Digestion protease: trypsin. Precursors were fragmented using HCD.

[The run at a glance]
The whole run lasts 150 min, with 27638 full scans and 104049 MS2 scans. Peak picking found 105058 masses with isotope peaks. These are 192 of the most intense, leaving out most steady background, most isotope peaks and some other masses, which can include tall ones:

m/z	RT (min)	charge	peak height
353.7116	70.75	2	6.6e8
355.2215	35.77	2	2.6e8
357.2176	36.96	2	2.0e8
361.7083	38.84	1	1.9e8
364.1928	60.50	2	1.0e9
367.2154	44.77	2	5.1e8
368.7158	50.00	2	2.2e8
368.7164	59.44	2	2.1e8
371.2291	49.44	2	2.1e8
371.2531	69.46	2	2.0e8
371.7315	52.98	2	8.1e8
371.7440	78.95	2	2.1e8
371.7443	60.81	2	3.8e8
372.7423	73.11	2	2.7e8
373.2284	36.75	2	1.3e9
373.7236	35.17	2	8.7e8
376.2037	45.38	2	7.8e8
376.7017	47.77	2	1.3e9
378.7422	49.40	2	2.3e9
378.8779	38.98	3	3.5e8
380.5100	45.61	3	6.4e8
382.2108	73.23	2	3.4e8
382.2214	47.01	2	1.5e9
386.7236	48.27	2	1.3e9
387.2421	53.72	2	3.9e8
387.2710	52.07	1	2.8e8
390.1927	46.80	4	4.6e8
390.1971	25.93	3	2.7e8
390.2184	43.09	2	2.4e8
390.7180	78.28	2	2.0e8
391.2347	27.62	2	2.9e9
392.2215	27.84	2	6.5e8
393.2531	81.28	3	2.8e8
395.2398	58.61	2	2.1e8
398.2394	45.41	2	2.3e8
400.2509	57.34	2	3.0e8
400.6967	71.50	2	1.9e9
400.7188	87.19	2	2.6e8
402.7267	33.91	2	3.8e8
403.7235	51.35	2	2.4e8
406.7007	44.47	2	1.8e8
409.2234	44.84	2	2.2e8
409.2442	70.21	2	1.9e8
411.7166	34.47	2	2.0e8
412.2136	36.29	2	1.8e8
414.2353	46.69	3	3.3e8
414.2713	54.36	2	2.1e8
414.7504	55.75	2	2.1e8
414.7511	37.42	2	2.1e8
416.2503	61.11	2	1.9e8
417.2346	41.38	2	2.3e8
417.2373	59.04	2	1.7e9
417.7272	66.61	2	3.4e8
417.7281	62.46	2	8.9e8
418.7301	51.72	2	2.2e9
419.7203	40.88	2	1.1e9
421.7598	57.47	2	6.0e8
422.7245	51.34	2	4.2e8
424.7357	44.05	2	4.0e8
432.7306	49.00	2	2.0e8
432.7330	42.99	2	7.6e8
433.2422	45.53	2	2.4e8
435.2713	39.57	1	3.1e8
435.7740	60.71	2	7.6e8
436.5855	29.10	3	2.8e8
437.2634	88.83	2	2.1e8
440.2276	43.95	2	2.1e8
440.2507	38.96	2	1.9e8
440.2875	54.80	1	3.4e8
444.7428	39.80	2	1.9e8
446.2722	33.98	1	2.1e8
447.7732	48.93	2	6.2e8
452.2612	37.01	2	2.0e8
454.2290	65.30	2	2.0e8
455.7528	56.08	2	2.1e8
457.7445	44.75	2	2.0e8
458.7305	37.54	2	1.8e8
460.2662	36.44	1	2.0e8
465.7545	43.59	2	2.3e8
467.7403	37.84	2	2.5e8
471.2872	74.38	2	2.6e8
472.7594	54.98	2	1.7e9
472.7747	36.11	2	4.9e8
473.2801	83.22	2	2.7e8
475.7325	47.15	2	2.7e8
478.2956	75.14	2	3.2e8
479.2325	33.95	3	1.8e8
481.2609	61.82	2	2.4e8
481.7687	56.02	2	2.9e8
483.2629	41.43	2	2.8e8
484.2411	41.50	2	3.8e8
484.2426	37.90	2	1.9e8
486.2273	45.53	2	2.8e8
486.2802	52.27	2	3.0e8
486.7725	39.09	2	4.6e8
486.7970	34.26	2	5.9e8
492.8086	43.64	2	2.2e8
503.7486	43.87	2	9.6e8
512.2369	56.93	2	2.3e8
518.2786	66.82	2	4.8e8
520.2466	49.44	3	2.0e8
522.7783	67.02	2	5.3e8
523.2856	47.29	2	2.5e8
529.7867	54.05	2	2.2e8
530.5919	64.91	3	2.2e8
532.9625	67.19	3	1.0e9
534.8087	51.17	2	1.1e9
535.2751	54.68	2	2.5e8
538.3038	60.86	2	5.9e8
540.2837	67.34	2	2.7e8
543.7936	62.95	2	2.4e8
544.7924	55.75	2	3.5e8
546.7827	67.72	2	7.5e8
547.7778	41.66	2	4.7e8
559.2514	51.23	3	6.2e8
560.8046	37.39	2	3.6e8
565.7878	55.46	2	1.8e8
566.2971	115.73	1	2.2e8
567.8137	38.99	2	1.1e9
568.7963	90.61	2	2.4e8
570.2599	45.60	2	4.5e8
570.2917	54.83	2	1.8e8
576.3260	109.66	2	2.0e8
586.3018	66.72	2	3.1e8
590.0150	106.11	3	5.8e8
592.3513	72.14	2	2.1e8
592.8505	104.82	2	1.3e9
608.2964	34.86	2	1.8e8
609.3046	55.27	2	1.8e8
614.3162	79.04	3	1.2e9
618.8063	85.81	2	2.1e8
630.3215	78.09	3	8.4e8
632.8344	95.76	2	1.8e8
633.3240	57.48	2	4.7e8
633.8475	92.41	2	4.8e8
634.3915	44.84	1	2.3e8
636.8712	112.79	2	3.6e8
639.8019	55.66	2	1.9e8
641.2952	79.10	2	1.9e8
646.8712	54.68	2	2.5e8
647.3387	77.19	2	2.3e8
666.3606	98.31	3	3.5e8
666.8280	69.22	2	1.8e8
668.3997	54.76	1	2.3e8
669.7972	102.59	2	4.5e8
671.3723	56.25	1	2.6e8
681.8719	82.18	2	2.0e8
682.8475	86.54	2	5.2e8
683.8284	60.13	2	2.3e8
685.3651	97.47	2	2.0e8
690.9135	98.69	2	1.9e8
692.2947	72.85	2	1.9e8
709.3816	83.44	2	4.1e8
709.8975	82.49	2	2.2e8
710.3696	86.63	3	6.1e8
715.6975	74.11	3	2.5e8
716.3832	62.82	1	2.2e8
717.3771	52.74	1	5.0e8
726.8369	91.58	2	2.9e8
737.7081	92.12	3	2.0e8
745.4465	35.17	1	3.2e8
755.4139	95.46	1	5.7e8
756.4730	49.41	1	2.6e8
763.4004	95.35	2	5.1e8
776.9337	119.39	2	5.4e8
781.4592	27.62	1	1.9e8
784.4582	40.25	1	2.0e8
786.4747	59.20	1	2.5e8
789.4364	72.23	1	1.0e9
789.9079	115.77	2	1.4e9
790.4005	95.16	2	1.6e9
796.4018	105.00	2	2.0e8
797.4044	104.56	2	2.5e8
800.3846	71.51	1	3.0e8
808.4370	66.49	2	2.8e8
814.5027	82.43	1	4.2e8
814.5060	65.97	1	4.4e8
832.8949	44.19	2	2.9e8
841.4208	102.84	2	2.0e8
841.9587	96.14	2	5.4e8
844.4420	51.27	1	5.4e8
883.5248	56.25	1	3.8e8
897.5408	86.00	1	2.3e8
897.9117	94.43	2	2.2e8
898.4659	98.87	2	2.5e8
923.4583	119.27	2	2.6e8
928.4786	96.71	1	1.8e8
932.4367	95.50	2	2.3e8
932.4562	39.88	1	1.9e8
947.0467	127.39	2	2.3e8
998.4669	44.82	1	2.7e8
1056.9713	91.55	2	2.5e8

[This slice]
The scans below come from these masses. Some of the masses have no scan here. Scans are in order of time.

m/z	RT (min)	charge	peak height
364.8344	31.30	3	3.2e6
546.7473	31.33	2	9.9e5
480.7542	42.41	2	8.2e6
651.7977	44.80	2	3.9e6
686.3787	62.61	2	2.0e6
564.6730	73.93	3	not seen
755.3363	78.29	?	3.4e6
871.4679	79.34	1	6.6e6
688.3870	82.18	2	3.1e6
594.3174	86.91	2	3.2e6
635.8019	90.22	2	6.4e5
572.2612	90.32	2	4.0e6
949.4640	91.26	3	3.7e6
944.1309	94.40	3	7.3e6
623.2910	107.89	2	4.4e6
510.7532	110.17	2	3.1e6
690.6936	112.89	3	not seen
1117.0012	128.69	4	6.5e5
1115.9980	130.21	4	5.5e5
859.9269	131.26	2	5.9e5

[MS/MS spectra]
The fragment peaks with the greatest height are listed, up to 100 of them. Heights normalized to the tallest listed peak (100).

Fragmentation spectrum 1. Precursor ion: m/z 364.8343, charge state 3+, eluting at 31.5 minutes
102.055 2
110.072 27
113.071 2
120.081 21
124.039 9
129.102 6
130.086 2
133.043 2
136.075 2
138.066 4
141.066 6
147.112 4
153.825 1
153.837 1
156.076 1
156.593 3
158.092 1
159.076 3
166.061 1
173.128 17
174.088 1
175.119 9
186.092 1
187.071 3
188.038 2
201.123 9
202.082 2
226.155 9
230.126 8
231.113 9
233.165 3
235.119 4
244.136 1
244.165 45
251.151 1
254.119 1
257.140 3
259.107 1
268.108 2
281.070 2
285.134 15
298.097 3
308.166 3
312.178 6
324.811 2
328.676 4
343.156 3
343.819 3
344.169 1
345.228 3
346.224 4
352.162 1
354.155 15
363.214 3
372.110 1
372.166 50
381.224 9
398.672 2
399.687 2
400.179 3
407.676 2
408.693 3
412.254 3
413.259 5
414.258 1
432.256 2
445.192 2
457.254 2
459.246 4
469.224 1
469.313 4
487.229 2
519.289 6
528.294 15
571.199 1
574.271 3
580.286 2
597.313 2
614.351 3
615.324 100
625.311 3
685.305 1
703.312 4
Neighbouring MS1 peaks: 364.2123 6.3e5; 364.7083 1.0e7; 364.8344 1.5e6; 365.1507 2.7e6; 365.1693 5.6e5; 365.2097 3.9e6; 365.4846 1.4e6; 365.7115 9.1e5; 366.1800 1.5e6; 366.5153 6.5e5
Interpretation: EFC(+57.02)HSSGIR - 0.85
What each peak is:
y1	175.119
y3	345.228
y4	432.256
y5	519.289
y6^2	328.676
y7^2	408.693
y1-17	158.092
y7-18^2	399.687
y7-17^2	400.179
b2-18	259.107
a1	102.055
imm H	110.072
imm F	120.081
imm C(cam)	133.043

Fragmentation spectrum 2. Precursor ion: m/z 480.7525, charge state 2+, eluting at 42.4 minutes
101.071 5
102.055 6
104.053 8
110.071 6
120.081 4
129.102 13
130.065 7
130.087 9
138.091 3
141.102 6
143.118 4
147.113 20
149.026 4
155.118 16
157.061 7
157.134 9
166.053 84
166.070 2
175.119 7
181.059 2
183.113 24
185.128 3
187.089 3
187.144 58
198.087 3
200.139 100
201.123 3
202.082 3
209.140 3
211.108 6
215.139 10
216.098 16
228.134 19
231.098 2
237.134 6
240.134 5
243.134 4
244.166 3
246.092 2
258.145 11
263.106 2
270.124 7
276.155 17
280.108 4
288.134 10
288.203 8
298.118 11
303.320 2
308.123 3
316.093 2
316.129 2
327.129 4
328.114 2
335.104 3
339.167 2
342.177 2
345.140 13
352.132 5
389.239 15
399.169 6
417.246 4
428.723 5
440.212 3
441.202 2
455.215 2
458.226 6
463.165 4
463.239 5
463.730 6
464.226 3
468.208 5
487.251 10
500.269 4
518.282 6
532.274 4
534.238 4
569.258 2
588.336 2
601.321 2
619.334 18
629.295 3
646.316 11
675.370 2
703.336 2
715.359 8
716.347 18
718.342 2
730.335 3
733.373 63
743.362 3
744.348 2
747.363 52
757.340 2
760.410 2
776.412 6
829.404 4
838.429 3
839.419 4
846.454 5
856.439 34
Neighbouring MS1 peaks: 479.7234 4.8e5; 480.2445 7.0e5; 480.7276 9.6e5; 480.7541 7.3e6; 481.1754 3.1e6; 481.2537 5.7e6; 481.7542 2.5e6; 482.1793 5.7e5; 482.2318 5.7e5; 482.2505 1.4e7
Interpretation: NLNTEIEK - 0.99
What each peak is:
y1	147.113
y2	276.155
y3	389.239
y4	518.282
y5	619.334
y6	733.373
y7	846.454
b2	228.134
b3	342.177
y1-18	129.102
y1-17	130.087
y2-18	258.145
y4-18	500.269
y5-18	601.321
y6-18	715.359
y6-17	716.347
b2-17	211.108
a2	200.139
internal-NTE-18	327.129
internal-NTE	345.140
internal-LNTE	458.226
imm E	102.055

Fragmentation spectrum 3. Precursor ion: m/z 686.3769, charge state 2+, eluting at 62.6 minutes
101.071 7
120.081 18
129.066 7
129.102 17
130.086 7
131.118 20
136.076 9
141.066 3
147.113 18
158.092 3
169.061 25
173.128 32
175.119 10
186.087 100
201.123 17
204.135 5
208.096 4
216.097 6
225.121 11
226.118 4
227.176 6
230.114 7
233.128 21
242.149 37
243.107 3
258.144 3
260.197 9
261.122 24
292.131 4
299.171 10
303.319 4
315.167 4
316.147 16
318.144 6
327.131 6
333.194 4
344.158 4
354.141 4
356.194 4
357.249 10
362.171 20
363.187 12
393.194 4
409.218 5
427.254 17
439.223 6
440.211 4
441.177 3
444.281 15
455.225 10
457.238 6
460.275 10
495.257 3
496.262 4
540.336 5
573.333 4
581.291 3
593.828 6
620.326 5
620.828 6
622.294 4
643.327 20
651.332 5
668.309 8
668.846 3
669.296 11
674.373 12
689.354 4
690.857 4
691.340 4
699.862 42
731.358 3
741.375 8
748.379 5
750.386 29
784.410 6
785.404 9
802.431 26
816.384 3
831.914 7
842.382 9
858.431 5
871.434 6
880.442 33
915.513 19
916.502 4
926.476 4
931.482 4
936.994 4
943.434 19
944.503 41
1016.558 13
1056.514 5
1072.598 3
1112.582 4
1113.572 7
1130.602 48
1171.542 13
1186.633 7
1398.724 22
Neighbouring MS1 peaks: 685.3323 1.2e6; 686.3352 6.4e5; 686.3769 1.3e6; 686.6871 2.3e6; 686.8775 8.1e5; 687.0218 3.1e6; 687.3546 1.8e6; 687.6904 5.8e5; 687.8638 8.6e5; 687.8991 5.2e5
Interpretation: LQNTIQTESPIK - 0.99
What each peak is:
y1	147.113
y2	260.197
y3	357.249
y4	444.281
y6	674.373
y7	802.431
y8	915.513
y9	1016.558
y10	1130.602
b2	242.149
b3	356.194
b4	457.238
y1-18	129.102
y1-17	130.086
y4-17	427.254
y7-18	784.410
y7-17	785.404
y10-18	1112.582
y10-17	1113.572
y11-18^2	620.828
b2-17	225.121
b4-17	440.211
internal-QNT	344.158
imm Q	101.071

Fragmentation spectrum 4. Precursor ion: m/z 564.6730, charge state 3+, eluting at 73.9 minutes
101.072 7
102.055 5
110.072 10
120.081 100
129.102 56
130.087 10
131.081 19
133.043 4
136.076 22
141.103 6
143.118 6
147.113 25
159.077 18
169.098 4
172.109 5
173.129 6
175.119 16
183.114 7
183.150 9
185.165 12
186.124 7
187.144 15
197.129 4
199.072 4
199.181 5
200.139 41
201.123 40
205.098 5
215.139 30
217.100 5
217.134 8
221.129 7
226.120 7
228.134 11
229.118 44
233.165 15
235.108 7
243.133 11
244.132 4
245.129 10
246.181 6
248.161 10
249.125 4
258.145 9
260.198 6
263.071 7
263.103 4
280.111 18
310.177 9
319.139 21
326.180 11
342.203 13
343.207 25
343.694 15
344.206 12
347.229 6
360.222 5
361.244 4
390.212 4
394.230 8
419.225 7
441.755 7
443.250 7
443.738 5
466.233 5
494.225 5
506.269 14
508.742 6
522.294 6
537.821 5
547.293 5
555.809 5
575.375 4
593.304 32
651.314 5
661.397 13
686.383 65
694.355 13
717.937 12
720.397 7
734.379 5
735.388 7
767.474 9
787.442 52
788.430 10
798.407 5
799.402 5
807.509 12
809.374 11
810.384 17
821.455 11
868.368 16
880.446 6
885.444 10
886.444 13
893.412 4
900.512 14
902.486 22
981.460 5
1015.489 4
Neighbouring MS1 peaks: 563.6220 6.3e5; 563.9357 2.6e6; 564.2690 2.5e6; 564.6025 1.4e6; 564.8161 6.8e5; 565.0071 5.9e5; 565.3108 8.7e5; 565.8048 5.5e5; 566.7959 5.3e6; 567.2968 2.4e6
Interpretation: SAVITDGLKPIHIVTK - 0.85
What each peak is:
y1	147.113
y2	248.161
y3	347.229
y7	807.509
y12^2	661.397
y13^2	717.937
y14^2	767.474
b2	159.077
b3	258.145
y1-18	129.102
y1-17	130.087
a2	131.081
imm H	110.072

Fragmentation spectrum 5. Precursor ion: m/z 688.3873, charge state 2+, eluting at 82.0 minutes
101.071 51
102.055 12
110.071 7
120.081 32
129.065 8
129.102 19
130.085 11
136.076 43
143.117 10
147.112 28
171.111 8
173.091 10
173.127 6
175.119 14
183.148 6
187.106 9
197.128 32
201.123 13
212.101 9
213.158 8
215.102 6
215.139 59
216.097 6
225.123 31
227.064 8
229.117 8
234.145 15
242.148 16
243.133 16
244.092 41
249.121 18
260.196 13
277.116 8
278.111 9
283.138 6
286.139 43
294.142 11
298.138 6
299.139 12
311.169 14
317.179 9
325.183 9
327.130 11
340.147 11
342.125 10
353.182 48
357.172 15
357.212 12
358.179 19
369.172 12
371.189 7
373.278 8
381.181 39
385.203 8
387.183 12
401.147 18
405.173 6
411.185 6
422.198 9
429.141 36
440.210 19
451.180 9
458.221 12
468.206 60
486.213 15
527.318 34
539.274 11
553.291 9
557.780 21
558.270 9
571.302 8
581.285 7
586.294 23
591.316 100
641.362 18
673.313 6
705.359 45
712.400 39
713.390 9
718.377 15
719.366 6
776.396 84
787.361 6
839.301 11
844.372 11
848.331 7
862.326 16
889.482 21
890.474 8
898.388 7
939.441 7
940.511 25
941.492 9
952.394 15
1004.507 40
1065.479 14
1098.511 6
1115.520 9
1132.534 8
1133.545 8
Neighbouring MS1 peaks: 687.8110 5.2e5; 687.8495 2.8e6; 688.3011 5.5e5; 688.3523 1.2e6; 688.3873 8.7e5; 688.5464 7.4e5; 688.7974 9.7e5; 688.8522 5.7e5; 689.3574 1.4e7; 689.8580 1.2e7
Interpretation: unknown

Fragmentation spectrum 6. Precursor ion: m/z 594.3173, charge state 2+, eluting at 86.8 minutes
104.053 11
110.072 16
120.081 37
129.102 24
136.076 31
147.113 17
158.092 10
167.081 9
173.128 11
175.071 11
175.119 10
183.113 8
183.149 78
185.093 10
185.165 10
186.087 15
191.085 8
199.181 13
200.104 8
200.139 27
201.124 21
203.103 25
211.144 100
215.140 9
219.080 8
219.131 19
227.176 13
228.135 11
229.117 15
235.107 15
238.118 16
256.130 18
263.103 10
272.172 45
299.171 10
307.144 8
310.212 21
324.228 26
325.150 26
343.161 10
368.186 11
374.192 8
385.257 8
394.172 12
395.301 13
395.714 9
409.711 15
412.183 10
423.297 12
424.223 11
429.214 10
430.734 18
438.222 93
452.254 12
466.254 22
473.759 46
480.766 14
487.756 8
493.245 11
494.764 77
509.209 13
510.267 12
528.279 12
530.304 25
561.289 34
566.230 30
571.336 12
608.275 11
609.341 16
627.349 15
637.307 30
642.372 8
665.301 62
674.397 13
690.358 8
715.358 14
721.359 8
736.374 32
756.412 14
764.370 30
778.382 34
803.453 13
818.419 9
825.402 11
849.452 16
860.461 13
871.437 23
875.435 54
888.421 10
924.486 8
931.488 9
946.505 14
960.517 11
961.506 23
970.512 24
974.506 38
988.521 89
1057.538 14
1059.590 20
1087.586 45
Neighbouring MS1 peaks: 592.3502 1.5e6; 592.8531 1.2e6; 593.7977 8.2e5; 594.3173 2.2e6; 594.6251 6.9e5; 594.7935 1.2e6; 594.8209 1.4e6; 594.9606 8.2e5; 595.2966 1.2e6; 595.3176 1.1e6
Interpretation: QAAASVVPSASSL - 0.50
What each peak is:
y2	219.131
y6	561.289
y11	988.521
b2	200.104
b5	429.214
b6	528.279
b7	627.349
y2-18	201.124
y11-18	970.512
b4-17	325.150
b5-17	412.183
b6-18	510.267
b7-18	609.341

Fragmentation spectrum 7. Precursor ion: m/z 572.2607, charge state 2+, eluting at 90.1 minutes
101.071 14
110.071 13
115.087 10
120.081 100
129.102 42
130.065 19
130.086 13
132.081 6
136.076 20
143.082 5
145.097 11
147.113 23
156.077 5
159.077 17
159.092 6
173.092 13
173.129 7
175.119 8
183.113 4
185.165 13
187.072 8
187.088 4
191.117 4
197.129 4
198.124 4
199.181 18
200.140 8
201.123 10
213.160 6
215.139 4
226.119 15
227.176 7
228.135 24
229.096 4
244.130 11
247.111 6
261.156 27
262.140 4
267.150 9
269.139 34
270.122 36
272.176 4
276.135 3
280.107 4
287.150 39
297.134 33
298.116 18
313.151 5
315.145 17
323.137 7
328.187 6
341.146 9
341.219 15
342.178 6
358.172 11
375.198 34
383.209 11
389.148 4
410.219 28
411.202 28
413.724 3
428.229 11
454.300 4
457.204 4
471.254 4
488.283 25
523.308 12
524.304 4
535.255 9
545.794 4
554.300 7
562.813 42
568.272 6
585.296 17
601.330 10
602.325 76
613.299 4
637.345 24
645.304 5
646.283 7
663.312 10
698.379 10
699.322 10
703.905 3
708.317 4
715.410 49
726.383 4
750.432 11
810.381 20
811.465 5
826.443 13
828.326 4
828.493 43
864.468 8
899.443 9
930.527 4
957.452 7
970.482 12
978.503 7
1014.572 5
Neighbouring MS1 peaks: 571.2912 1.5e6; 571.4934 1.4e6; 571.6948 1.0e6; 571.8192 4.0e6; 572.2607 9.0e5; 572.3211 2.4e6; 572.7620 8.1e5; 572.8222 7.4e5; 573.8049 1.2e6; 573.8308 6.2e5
Interpretation: DAFFQC(+57.02)LDK - 0.99
What each peak is:
y1	147.113
y2	262.140
y4	535.255
y5	663.312
y6	810.381
y7	957.452
b2	187.072
y1-18	129.102
y1-17	130.086
y2-18	244.130
y5-18	645.304
y5-17	646.283
a2	159.077
imm Q	101.071
imm F	120.081

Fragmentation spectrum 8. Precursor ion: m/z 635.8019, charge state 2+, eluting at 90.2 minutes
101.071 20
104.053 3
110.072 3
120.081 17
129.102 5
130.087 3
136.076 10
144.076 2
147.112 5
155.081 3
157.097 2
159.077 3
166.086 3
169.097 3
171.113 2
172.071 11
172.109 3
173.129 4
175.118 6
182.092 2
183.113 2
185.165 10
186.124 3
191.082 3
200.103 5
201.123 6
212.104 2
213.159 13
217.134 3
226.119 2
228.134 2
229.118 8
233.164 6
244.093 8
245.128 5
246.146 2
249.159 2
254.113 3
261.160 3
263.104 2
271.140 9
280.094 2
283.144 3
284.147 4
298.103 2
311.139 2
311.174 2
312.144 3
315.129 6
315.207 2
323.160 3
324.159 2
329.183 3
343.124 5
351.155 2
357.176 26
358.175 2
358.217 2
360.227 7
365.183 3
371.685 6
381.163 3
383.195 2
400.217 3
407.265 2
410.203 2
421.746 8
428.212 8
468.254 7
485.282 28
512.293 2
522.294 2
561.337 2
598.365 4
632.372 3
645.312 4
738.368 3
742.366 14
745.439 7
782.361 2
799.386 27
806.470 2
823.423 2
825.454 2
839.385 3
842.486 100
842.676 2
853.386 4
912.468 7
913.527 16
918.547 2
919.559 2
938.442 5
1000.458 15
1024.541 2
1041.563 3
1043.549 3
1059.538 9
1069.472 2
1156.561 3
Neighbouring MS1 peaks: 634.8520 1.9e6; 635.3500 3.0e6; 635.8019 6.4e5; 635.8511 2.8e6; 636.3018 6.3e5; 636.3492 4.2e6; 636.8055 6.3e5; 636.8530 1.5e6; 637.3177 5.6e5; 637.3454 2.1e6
Interpretation: NGVFDTDEFVK - 0.90
What each peak is:
y1	147.112
y4	522.294
y6	738.368
y7	853.386
y8	1000.458
y10	1156.561
b2	172.071
b3	271.140
y1-18	129.102
y1-17	130.087
b3-17	254.113
a2	144.076
imm F	120.081

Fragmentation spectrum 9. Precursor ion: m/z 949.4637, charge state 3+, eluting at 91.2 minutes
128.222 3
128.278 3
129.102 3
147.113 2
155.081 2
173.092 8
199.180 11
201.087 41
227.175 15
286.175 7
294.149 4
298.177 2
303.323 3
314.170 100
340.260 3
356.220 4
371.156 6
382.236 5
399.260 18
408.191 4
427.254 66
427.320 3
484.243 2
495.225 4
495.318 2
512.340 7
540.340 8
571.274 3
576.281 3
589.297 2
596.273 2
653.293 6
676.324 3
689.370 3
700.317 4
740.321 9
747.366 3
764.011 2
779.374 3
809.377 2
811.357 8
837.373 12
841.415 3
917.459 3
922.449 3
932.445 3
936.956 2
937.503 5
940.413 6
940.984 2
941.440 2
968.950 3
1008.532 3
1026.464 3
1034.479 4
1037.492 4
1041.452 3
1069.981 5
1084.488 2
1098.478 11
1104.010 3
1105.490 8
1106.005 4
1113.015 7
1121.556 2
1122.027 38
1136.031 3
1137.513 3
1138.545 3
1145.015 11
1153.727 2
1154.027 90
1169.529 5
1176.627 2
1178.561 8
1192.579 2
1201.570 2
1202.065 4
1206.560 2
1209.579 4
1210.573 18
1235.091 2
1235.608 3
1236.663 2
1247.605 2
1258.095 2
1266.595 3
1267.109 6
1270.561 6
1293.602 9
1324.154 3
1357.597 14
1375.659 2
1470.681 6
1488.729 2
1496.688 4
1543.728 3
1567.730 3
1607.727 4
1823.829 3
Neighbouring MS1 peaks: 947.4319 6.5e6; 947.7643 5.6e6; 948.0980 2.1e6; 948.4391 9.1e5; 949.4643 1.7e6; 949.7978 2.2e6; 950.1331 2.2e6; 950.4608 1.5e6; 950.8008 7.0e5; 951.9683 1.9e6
Interpretation: AEIIIPASDLSEHISTAGTEASGTSNM(+15.99)K - 0.99
What each peak is:
y1	147.113
y2	294.149
y3	408.191
y4	495.225
y5	596.273
y6	653.293
y7	740.321
y8	811.357
y9	940.413
y10	1041.452
y11	1098.478
y12	1169.529
y13	1270.561
y14	1357.597
y15	1470.681
y16	1607.727
y18	1823.829
y19^2	968.950
y20^2	1026.464
y21^2	1069.981
y22^2	1105.490
y23^2	1154.027
y24^2	1210.573
y25^2	1267.109
b2	201.087
b3	314.170
b4	427.254
b5	540.340
y1-18	129.102
y6-64	589.297
y7-64	676.324
y8-64	747.366
y11-64	1034.479
y13-64	1206.560
y14-64	1293.602
y16-64	1543.728
y19-64^2	936.956
y23-64^2	1122.027
y23-18^2	1145.015
y24-64^2	1178.561
y24-18^2	1201.570
y24-17^2	1202.065
y25-18^2	1258.095
a2	173.092
a3	286.175
a4	399.260
internal-II-28	199.180
internal-II	227.175
internal-III	340.260
internal-EII	356.220
internal-PASD	371.156
internal-PASDL	484.243
internal-PASDLS	571.274

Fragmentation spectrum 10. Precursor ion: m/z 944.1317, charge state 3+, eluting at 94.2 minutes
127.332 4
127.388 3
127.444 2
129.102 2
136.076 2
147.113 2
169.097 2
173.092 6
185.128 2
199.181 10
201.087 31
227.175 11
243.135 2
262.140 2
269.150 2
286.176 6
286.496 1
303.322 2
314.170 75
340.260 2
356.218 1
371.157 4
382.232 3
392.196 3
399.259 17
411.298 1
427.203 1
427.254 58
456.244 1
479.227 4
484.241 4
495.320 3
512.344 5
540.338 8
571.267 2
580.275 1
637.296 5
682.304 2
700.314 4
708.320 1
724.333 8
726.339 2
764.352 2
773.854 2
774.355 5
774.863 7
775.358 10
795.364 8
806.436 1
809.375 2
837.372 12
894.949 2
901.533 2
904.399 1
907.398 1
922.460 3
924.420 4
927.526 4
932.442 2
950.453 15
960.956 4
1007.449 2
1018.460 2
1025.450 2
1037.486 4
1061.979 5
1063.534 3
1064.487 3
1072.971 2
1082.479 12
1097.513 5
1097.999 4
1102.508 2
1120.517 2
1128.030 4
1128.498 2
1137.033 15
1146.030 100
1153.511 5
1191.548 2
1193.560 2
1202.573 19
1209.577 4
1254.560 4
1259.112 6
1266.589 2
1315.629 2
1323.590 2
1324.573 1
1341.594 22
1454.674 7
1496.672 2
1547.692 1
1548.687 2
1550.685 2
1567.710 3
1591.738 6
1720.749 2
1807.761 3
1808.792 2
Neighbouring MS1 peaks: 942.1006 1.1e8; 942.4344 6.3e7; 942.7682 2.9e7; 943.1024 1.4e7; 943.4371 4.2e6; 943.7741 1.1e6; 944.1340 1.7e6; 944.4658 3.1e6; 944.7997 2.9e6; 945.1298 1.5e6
Compared with scan 9, this peptide measures about 16.00 Da lighter. Recurring here: that scan's b2, b3, b4, b5 and y1. Moved by the same mass: that scan's y3 to 392.196, y4 to 479.227, y5 to 580.275, y6 to 637.296, y7 to 724.333.
Interpretation: AEIIIPASDLSEHISTAGTEASGTSNMK - 0.99
What each peak is:
y1	147.113
y3	392.196
y4	479.227
y5	580.275
y6	637.296
y7	724.333
y8	795.364
y10	1025.450
y11	1082.479
y12	1153.511
y13	1254.560
y14	1341.594
y15	1454.674
y16	1591.738
y18^2	904.399
y19^2	960.956
y20^2	1018.460
y21^2	1061.979
y23^2	1146.030
y24^2	1202.573
y25^2	1259.112
b2	201.087
b3	314.170
b4	427.254
b5	540.338
y1-18	129.102
y10-18	1007.449
y14-18	1323.590
y14-17	1324.573
y23-18^2	1137.033
y24-18^2	1193.560
a2	173.092
a3	286.176
a4	399.259
a5	512.344
internal-PA	169.097
internal-II-28	199.181
internal-II	227.175
internal-EI	243.135
internal-III	340.260
internal-EII	356.218
internal-PASD	371.157
internal-PASDL	484.241
internal-PASDLS	571.267

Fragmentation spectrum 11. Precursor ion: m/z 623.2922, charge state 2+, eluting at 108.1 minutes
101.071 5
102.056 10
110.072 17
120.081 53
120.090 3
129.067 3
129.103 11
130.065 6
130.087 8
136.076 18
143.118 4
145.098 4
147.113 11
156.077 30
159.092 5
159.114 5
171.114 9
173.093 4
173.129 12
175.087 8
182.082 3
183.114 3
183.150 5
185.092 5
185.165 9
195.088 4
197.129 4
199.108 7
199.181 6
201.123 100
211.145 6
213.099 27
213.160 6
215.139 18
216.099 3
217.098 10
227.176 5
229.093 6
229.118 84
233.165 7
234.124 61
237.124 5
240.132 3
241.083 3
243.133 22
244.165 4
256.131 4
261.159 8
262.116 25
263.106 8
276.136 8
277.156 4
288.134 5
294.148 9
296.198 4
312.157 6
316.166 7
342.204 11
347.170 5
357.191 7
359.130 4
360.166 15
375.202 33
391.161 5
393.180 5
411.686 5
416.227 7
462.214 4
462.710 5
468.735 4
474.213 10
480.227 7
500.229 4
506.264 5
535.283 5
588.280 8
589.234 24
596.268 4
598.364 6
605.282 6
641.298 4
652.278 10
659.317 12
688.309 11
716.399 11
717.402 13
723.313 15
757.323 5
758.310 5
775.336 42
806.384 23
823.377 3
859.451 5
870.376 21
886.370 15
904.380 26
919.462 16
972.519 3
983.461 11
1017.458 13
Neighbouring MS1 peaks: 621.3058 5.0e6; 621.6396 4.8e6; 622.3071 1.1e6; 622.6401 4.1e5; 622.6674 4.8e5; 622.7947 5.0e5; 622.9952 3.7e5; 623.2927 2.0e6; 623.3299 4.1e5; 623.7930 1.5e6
Interpretation: DLLESVDNFGH - 0.99
What each peak is:
y1	156.077
y2	213.099
y3	360.166
y4	474.213
y5	589.234
y6	688.309
y7	775.336
y8	904.380
y9	1017.458
b2	229.118
b3	342.204
y2-18	195.088
y7-18	757.323
y7-17	758.310
y8-18	886.370
y9-18^2	500.229
a2	201.123
internal-LL-28	199.181
internal-LE-28	215.139
internal-LL	227.176
internal-NF-28	234.124
internal-LE	243.133
internal-NF	262.116
imm E	102.056
imm H	110.072
imm F	120.081

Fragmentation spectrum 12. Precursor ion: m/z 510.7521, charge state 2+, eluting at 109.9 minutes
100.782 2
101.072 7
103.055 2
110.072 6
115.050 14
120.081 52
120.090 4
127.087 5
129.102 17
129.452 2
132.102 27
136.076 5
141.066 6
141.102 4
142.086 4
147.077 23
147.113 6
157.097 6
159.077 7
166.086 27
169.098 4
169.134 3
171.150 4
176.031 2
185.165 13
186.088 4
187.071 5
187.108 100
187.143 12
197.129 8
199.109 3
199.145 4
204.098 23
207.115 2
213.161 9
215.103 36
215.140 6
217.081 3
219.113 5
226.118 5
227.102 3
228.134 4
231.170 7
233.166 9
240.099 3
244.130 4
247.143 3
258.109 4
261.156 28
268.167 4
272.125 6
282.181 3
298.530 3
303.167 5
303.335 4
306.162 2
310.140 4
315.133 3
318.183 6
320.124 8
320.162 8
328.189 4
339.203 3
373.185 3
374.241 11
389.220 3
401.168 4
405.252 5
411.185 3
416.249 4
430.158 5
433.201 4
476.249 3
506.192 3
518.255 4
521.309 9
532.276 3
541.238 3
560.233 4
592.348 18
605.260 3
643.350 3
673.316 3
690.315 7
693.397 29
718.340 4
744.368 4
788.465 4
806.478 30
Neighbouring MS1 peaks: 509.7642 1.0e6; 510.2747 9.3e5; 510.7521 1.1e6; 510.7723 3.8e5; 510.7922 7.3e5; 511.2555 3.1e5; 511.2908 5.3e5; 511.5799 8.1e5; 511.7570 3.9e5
Interpretation: ADVDGFLVGGA - 0.80
What each peak is:
y2	147.077
y3	204.098
y4	303.167
y5	416.249
b2	187.071
b4	401.168
b6	605.260
b7	718.340
y3-18	186.088
a2	159.077
imm F	120.081

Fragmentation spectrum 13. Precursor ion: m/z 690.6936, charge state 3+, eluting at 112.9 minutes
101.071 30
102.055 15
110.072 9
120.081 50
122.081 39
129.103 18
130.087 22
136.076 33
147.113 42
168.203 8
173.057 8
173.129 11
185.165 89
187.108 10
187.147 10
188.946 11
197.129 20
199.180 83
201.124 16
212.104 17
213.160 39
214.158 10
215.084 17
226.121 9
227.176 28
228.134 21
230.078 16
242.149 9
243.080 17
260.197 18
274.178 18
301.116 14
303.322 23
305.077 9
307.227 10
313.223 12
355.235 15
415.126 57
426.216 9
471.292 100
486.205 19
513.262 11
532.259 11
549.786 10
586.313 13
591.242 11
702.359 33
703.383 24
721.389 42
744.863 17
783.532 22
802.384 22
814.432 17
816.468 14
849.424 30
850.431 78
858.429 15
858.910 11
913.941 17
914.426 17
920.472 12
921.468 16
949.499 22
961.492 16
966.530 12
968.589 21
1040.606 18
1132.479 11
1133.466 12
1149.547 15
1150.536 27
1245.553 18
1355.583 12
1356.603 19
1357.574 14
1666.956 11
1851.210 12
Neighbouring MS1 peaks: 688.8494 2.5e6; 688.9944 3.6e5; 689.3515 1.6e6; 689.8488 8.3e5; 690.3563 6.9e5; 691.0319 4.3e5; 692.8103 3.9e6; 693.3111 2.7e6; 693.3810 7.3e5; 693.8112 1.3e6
Interpretation: LLQLNDQFHFLDDPNLK - 0.99
What each peak is:
y1	147.113
y2	260.197
y4	471.292
y5	586.313
y7	814.432
y8	961.492
y9^2	549.786
y12^2	744.863
y14^2	858.429
b2	227.176
b3	355.235
y1-18	129.103
y1-17	130.087
y14-18^2	849.424
y15-17^2	913.941
a2	199.180
imm Q	101.071
imm H	110.072
imm F	120.081

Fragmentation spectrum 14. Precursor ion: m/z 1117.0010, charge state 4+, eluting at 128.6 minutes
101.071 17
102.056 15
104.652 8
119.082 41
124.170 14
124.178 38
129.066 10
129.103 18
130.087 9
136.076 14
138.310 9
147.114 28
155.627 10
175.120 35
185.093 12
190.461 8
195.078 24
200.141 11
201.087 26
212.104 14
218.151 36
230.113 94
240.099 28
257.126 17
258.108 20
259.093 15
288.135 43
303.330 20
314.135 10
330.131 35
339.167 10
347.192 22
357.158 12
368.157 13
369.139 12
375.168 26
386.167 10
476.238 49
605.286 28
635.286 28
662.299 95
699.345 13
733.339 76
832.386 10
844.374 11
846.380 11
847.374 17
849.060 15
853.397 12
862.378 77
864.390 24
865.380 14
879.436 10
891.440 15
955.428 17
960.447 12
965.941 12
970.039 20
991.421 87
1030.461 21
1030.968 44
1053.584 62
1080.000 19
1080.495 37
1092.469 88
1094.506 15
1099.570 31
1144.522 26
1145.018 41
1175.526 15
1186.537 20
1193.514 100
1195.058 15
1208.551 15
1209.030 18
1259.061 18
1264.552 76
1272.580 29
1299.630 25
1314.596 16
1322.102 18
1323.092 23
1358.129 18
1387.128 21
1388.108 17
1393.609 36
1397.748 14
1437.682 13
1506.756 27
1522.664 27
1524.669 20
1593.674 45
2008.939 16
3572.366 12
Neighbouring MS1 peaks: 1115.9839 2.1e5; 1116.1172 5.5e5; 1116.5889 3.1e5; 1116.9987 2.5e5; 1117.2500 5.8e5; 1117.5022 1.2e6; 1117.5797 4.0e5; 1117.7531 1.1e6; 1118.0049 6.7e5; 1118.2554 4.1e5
Interpretation: TQPW(+3.99)SIM(+15.99)PDLYFYRDPEEVEQQVAEEATTEEAGEEEAK - 0.80
What each peak is:
y1	147.114
y2	218.151
y3	347.192
y4	476.238
y5	605.286
y6	662.299
y7	733.339
y8	862.378
y9	991.421
y10	1092.469
y11	1193.514
y12	1264.552
y13	1393.609
y14	1522.664
y15	1593.674
b2	230.113
b7	864.390
b17^2	1080.495
b18^2	1145.018
b20^2	1259.061
b21^2	1323.092
b22^2	1387.128
y1-18	129.103
y1-17	130.087
y2-18	200.141
y8-18	844.374
y11-18	1175.526
y18-18^2	965.941
y19-18^2	1030.461
y20-18^2	1080.000
y21-18^2	1144.522
y22-18^2	1209.030
b2-18	212.104
b6-18	699.345
b7-18	846.380
b7-17	847.374
b21-17^2	1314.596
internal-AG	129.066
internal-AE	201.087
internal-EQ-18	240.099
internal-QQ	257.126
internal-EQ	258.108
internal-EE	259.093
internal-PW(+3.99)	288.135
internal-AEE	330.131
internal-PW(+3.99)S-18	357.158
internal-EQQ-18	368.157
internal-PW(+3.99)S	375.168
internal-EQQ	386.167
internal-PW(+3.99)SIM(+15.99)	635.286
imm Q	101.071
imm E	102.056
imm Y	136.076
y19-18^2 isotope	1030.968

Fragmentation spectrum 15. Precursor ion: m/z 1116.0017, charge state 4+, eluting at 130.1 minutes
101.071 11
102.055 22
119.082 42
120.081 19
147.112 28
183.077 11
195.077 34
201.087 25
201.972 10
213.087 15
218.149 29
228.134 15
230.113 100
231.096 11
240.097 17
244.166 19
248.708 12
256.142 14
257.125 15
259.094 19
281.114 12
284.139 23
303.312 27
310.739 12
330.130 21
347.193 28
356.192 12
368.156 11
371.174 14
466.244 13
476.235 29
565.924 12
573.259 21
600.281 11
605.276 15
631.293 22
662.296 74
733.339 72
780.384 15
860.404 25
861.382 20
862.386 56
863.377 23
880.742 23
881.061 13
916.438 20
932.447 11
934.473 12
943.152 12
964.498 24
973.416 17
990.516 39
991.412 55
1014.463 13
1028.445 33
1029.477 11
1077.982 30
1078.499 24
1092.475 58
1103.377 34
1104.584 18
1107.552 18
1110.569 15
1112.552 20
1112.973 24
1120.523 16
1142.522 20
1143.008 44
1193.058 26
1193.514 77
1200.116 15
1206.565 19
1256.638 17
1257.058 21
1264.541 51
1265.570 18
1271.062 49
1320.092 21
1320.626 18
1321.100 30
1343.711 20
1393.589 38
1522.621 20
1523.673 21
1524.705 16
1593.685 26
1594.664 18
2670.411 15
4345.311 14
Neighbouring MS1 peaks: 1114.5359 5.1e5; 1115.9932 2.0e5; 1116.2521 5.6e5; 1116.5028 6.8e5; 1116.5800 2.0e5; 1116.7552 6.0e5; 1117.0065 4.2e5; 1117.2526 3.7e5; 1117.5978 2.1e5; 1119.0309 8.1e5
Interpretation: TQPWSIM(+15.99)PDLYFYRDPEEVEQQVAEEATTEEAGEEEAK - 0.99
What each peak is:
y1	147.112
y2	218.149
y3	347.193
y4	476.235
y5	605.276
y6	662.296
y7	733.339
y8	862.386
y9	991.412
y10	1092.475
y11	1193.514
y12	1264.541
y13	1393.589
y14	1522.621
y15	1593.685
b2	230.113
b5	600.281
b7	860.404
b17^2	1078.499
b18^2	1143.008
b20^2	1257.058
b21^2	1321.100
y9-18	973.416
b2-17	213.087
internal-AE-18	183.077
internal-AE	201.087
internal-QV	228.134
internal-TE	231.096
internal-PW-28	256.142
internal-QQ	257.125
internal-EE	259.094
internal-PW	284.139
internal-AEE	330.130
internal-QQV	356.192
internal-PWSIM(+15.99)	631.293
imm Q	101.071
imm E	102.055
imm F	120.081

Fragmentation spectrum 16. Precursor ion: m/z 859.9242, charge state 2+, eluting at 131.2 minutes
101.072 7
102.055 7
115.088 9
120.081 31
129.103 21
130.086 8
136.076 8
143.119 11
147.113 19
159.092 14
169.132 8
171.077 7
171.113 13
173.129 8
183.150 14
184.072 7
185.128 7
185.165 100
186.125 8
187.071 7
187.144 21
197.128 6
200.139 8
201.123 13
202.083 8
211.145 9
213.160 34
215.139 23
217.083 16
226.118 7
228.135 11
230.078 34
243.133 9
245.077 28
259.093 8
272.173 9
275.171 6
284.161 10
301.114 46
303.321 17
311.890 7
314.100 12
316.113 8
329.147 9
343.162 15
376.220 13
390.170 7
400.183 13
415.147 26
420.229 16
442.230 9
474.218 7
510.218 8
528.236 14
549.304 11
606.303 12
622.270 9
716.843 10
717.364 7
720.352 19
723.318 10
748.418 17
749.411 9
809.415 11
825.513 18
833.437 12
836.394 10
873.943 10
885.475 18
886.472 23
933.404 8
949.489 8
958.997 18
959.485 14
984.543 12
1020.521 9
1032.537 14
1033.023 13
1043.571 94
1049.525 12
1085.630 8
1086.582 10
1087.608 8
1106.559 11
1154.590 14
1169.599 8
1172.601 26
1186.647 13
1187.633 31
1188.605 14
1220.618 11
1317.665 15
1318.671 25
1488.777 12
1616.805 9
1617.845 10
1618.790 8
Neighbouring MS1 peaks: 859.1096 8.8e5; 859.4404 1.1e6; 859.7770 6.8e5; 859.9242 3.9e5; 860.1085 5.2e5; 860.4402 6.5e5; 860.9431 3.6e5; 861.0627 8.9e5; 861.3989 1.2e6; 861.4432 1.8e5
Interpretation: DESTLEPLLNWC(+57.02)LK picked at isotope +1 - 0.99
What each peak is:
y1	147.113
y3	420.229
y4	606.303
y5	720.352
y6	833.437
y8	1043.571
y9	1172.601
b2	245.077
y1-18	129.103
y1-17	130.086
y9-18	1154.590
b3-18	314.100
b4-18	415.147
b5-18	528.236
a2	217.083
imm E	102.055
imm W	159.092

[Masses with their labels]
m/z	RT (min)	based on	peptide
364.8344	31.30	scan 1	EFC(+57.02)HSSGIR
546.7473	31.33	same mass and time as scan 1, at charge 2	EFC(+57.02)HSSGIR
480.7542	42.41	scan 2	NLNTEIEK
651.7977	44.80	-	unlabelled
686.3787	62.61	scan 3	LQNTIQTESPIK
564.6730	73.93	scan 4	SAVITDGLKPIHIVTK
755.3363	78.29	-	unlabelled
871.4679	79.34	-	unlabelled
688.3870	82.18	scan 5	unlabelled
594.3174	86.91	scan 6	QAAASVVPSASSL (only a guess)
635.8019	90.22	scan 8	NGVFDTDEFVK
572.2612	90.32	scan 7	DAFFQC(+57.02)LDK
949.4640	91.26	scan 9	AEIIIPASDLSEHISTAGTEASGTSNM(+15.99)K
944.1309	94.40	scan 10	AEIIIPASDLSEHISTAGTEASGTSNMK
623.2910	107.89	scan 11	DLLESVDNFGH
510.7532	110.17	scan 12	ADVDGFLVGGA (uncertain)
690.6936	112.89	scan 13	LLQLNDQFHFLDDPNLK
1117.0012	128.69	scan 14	TQPW(+3.99)SIM(+15.99)PDLYFYRDPEEVEQQVAEEATTEEAGEEEAK (uncertain)
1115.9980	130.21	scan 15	TQPWSIM(+15.99)PDLYFYRDPEEVEQQVAEEATTEEAGEEEAK
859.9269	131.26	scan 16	DESTLEPLLNWC(+57.02)LK picked at isotope +1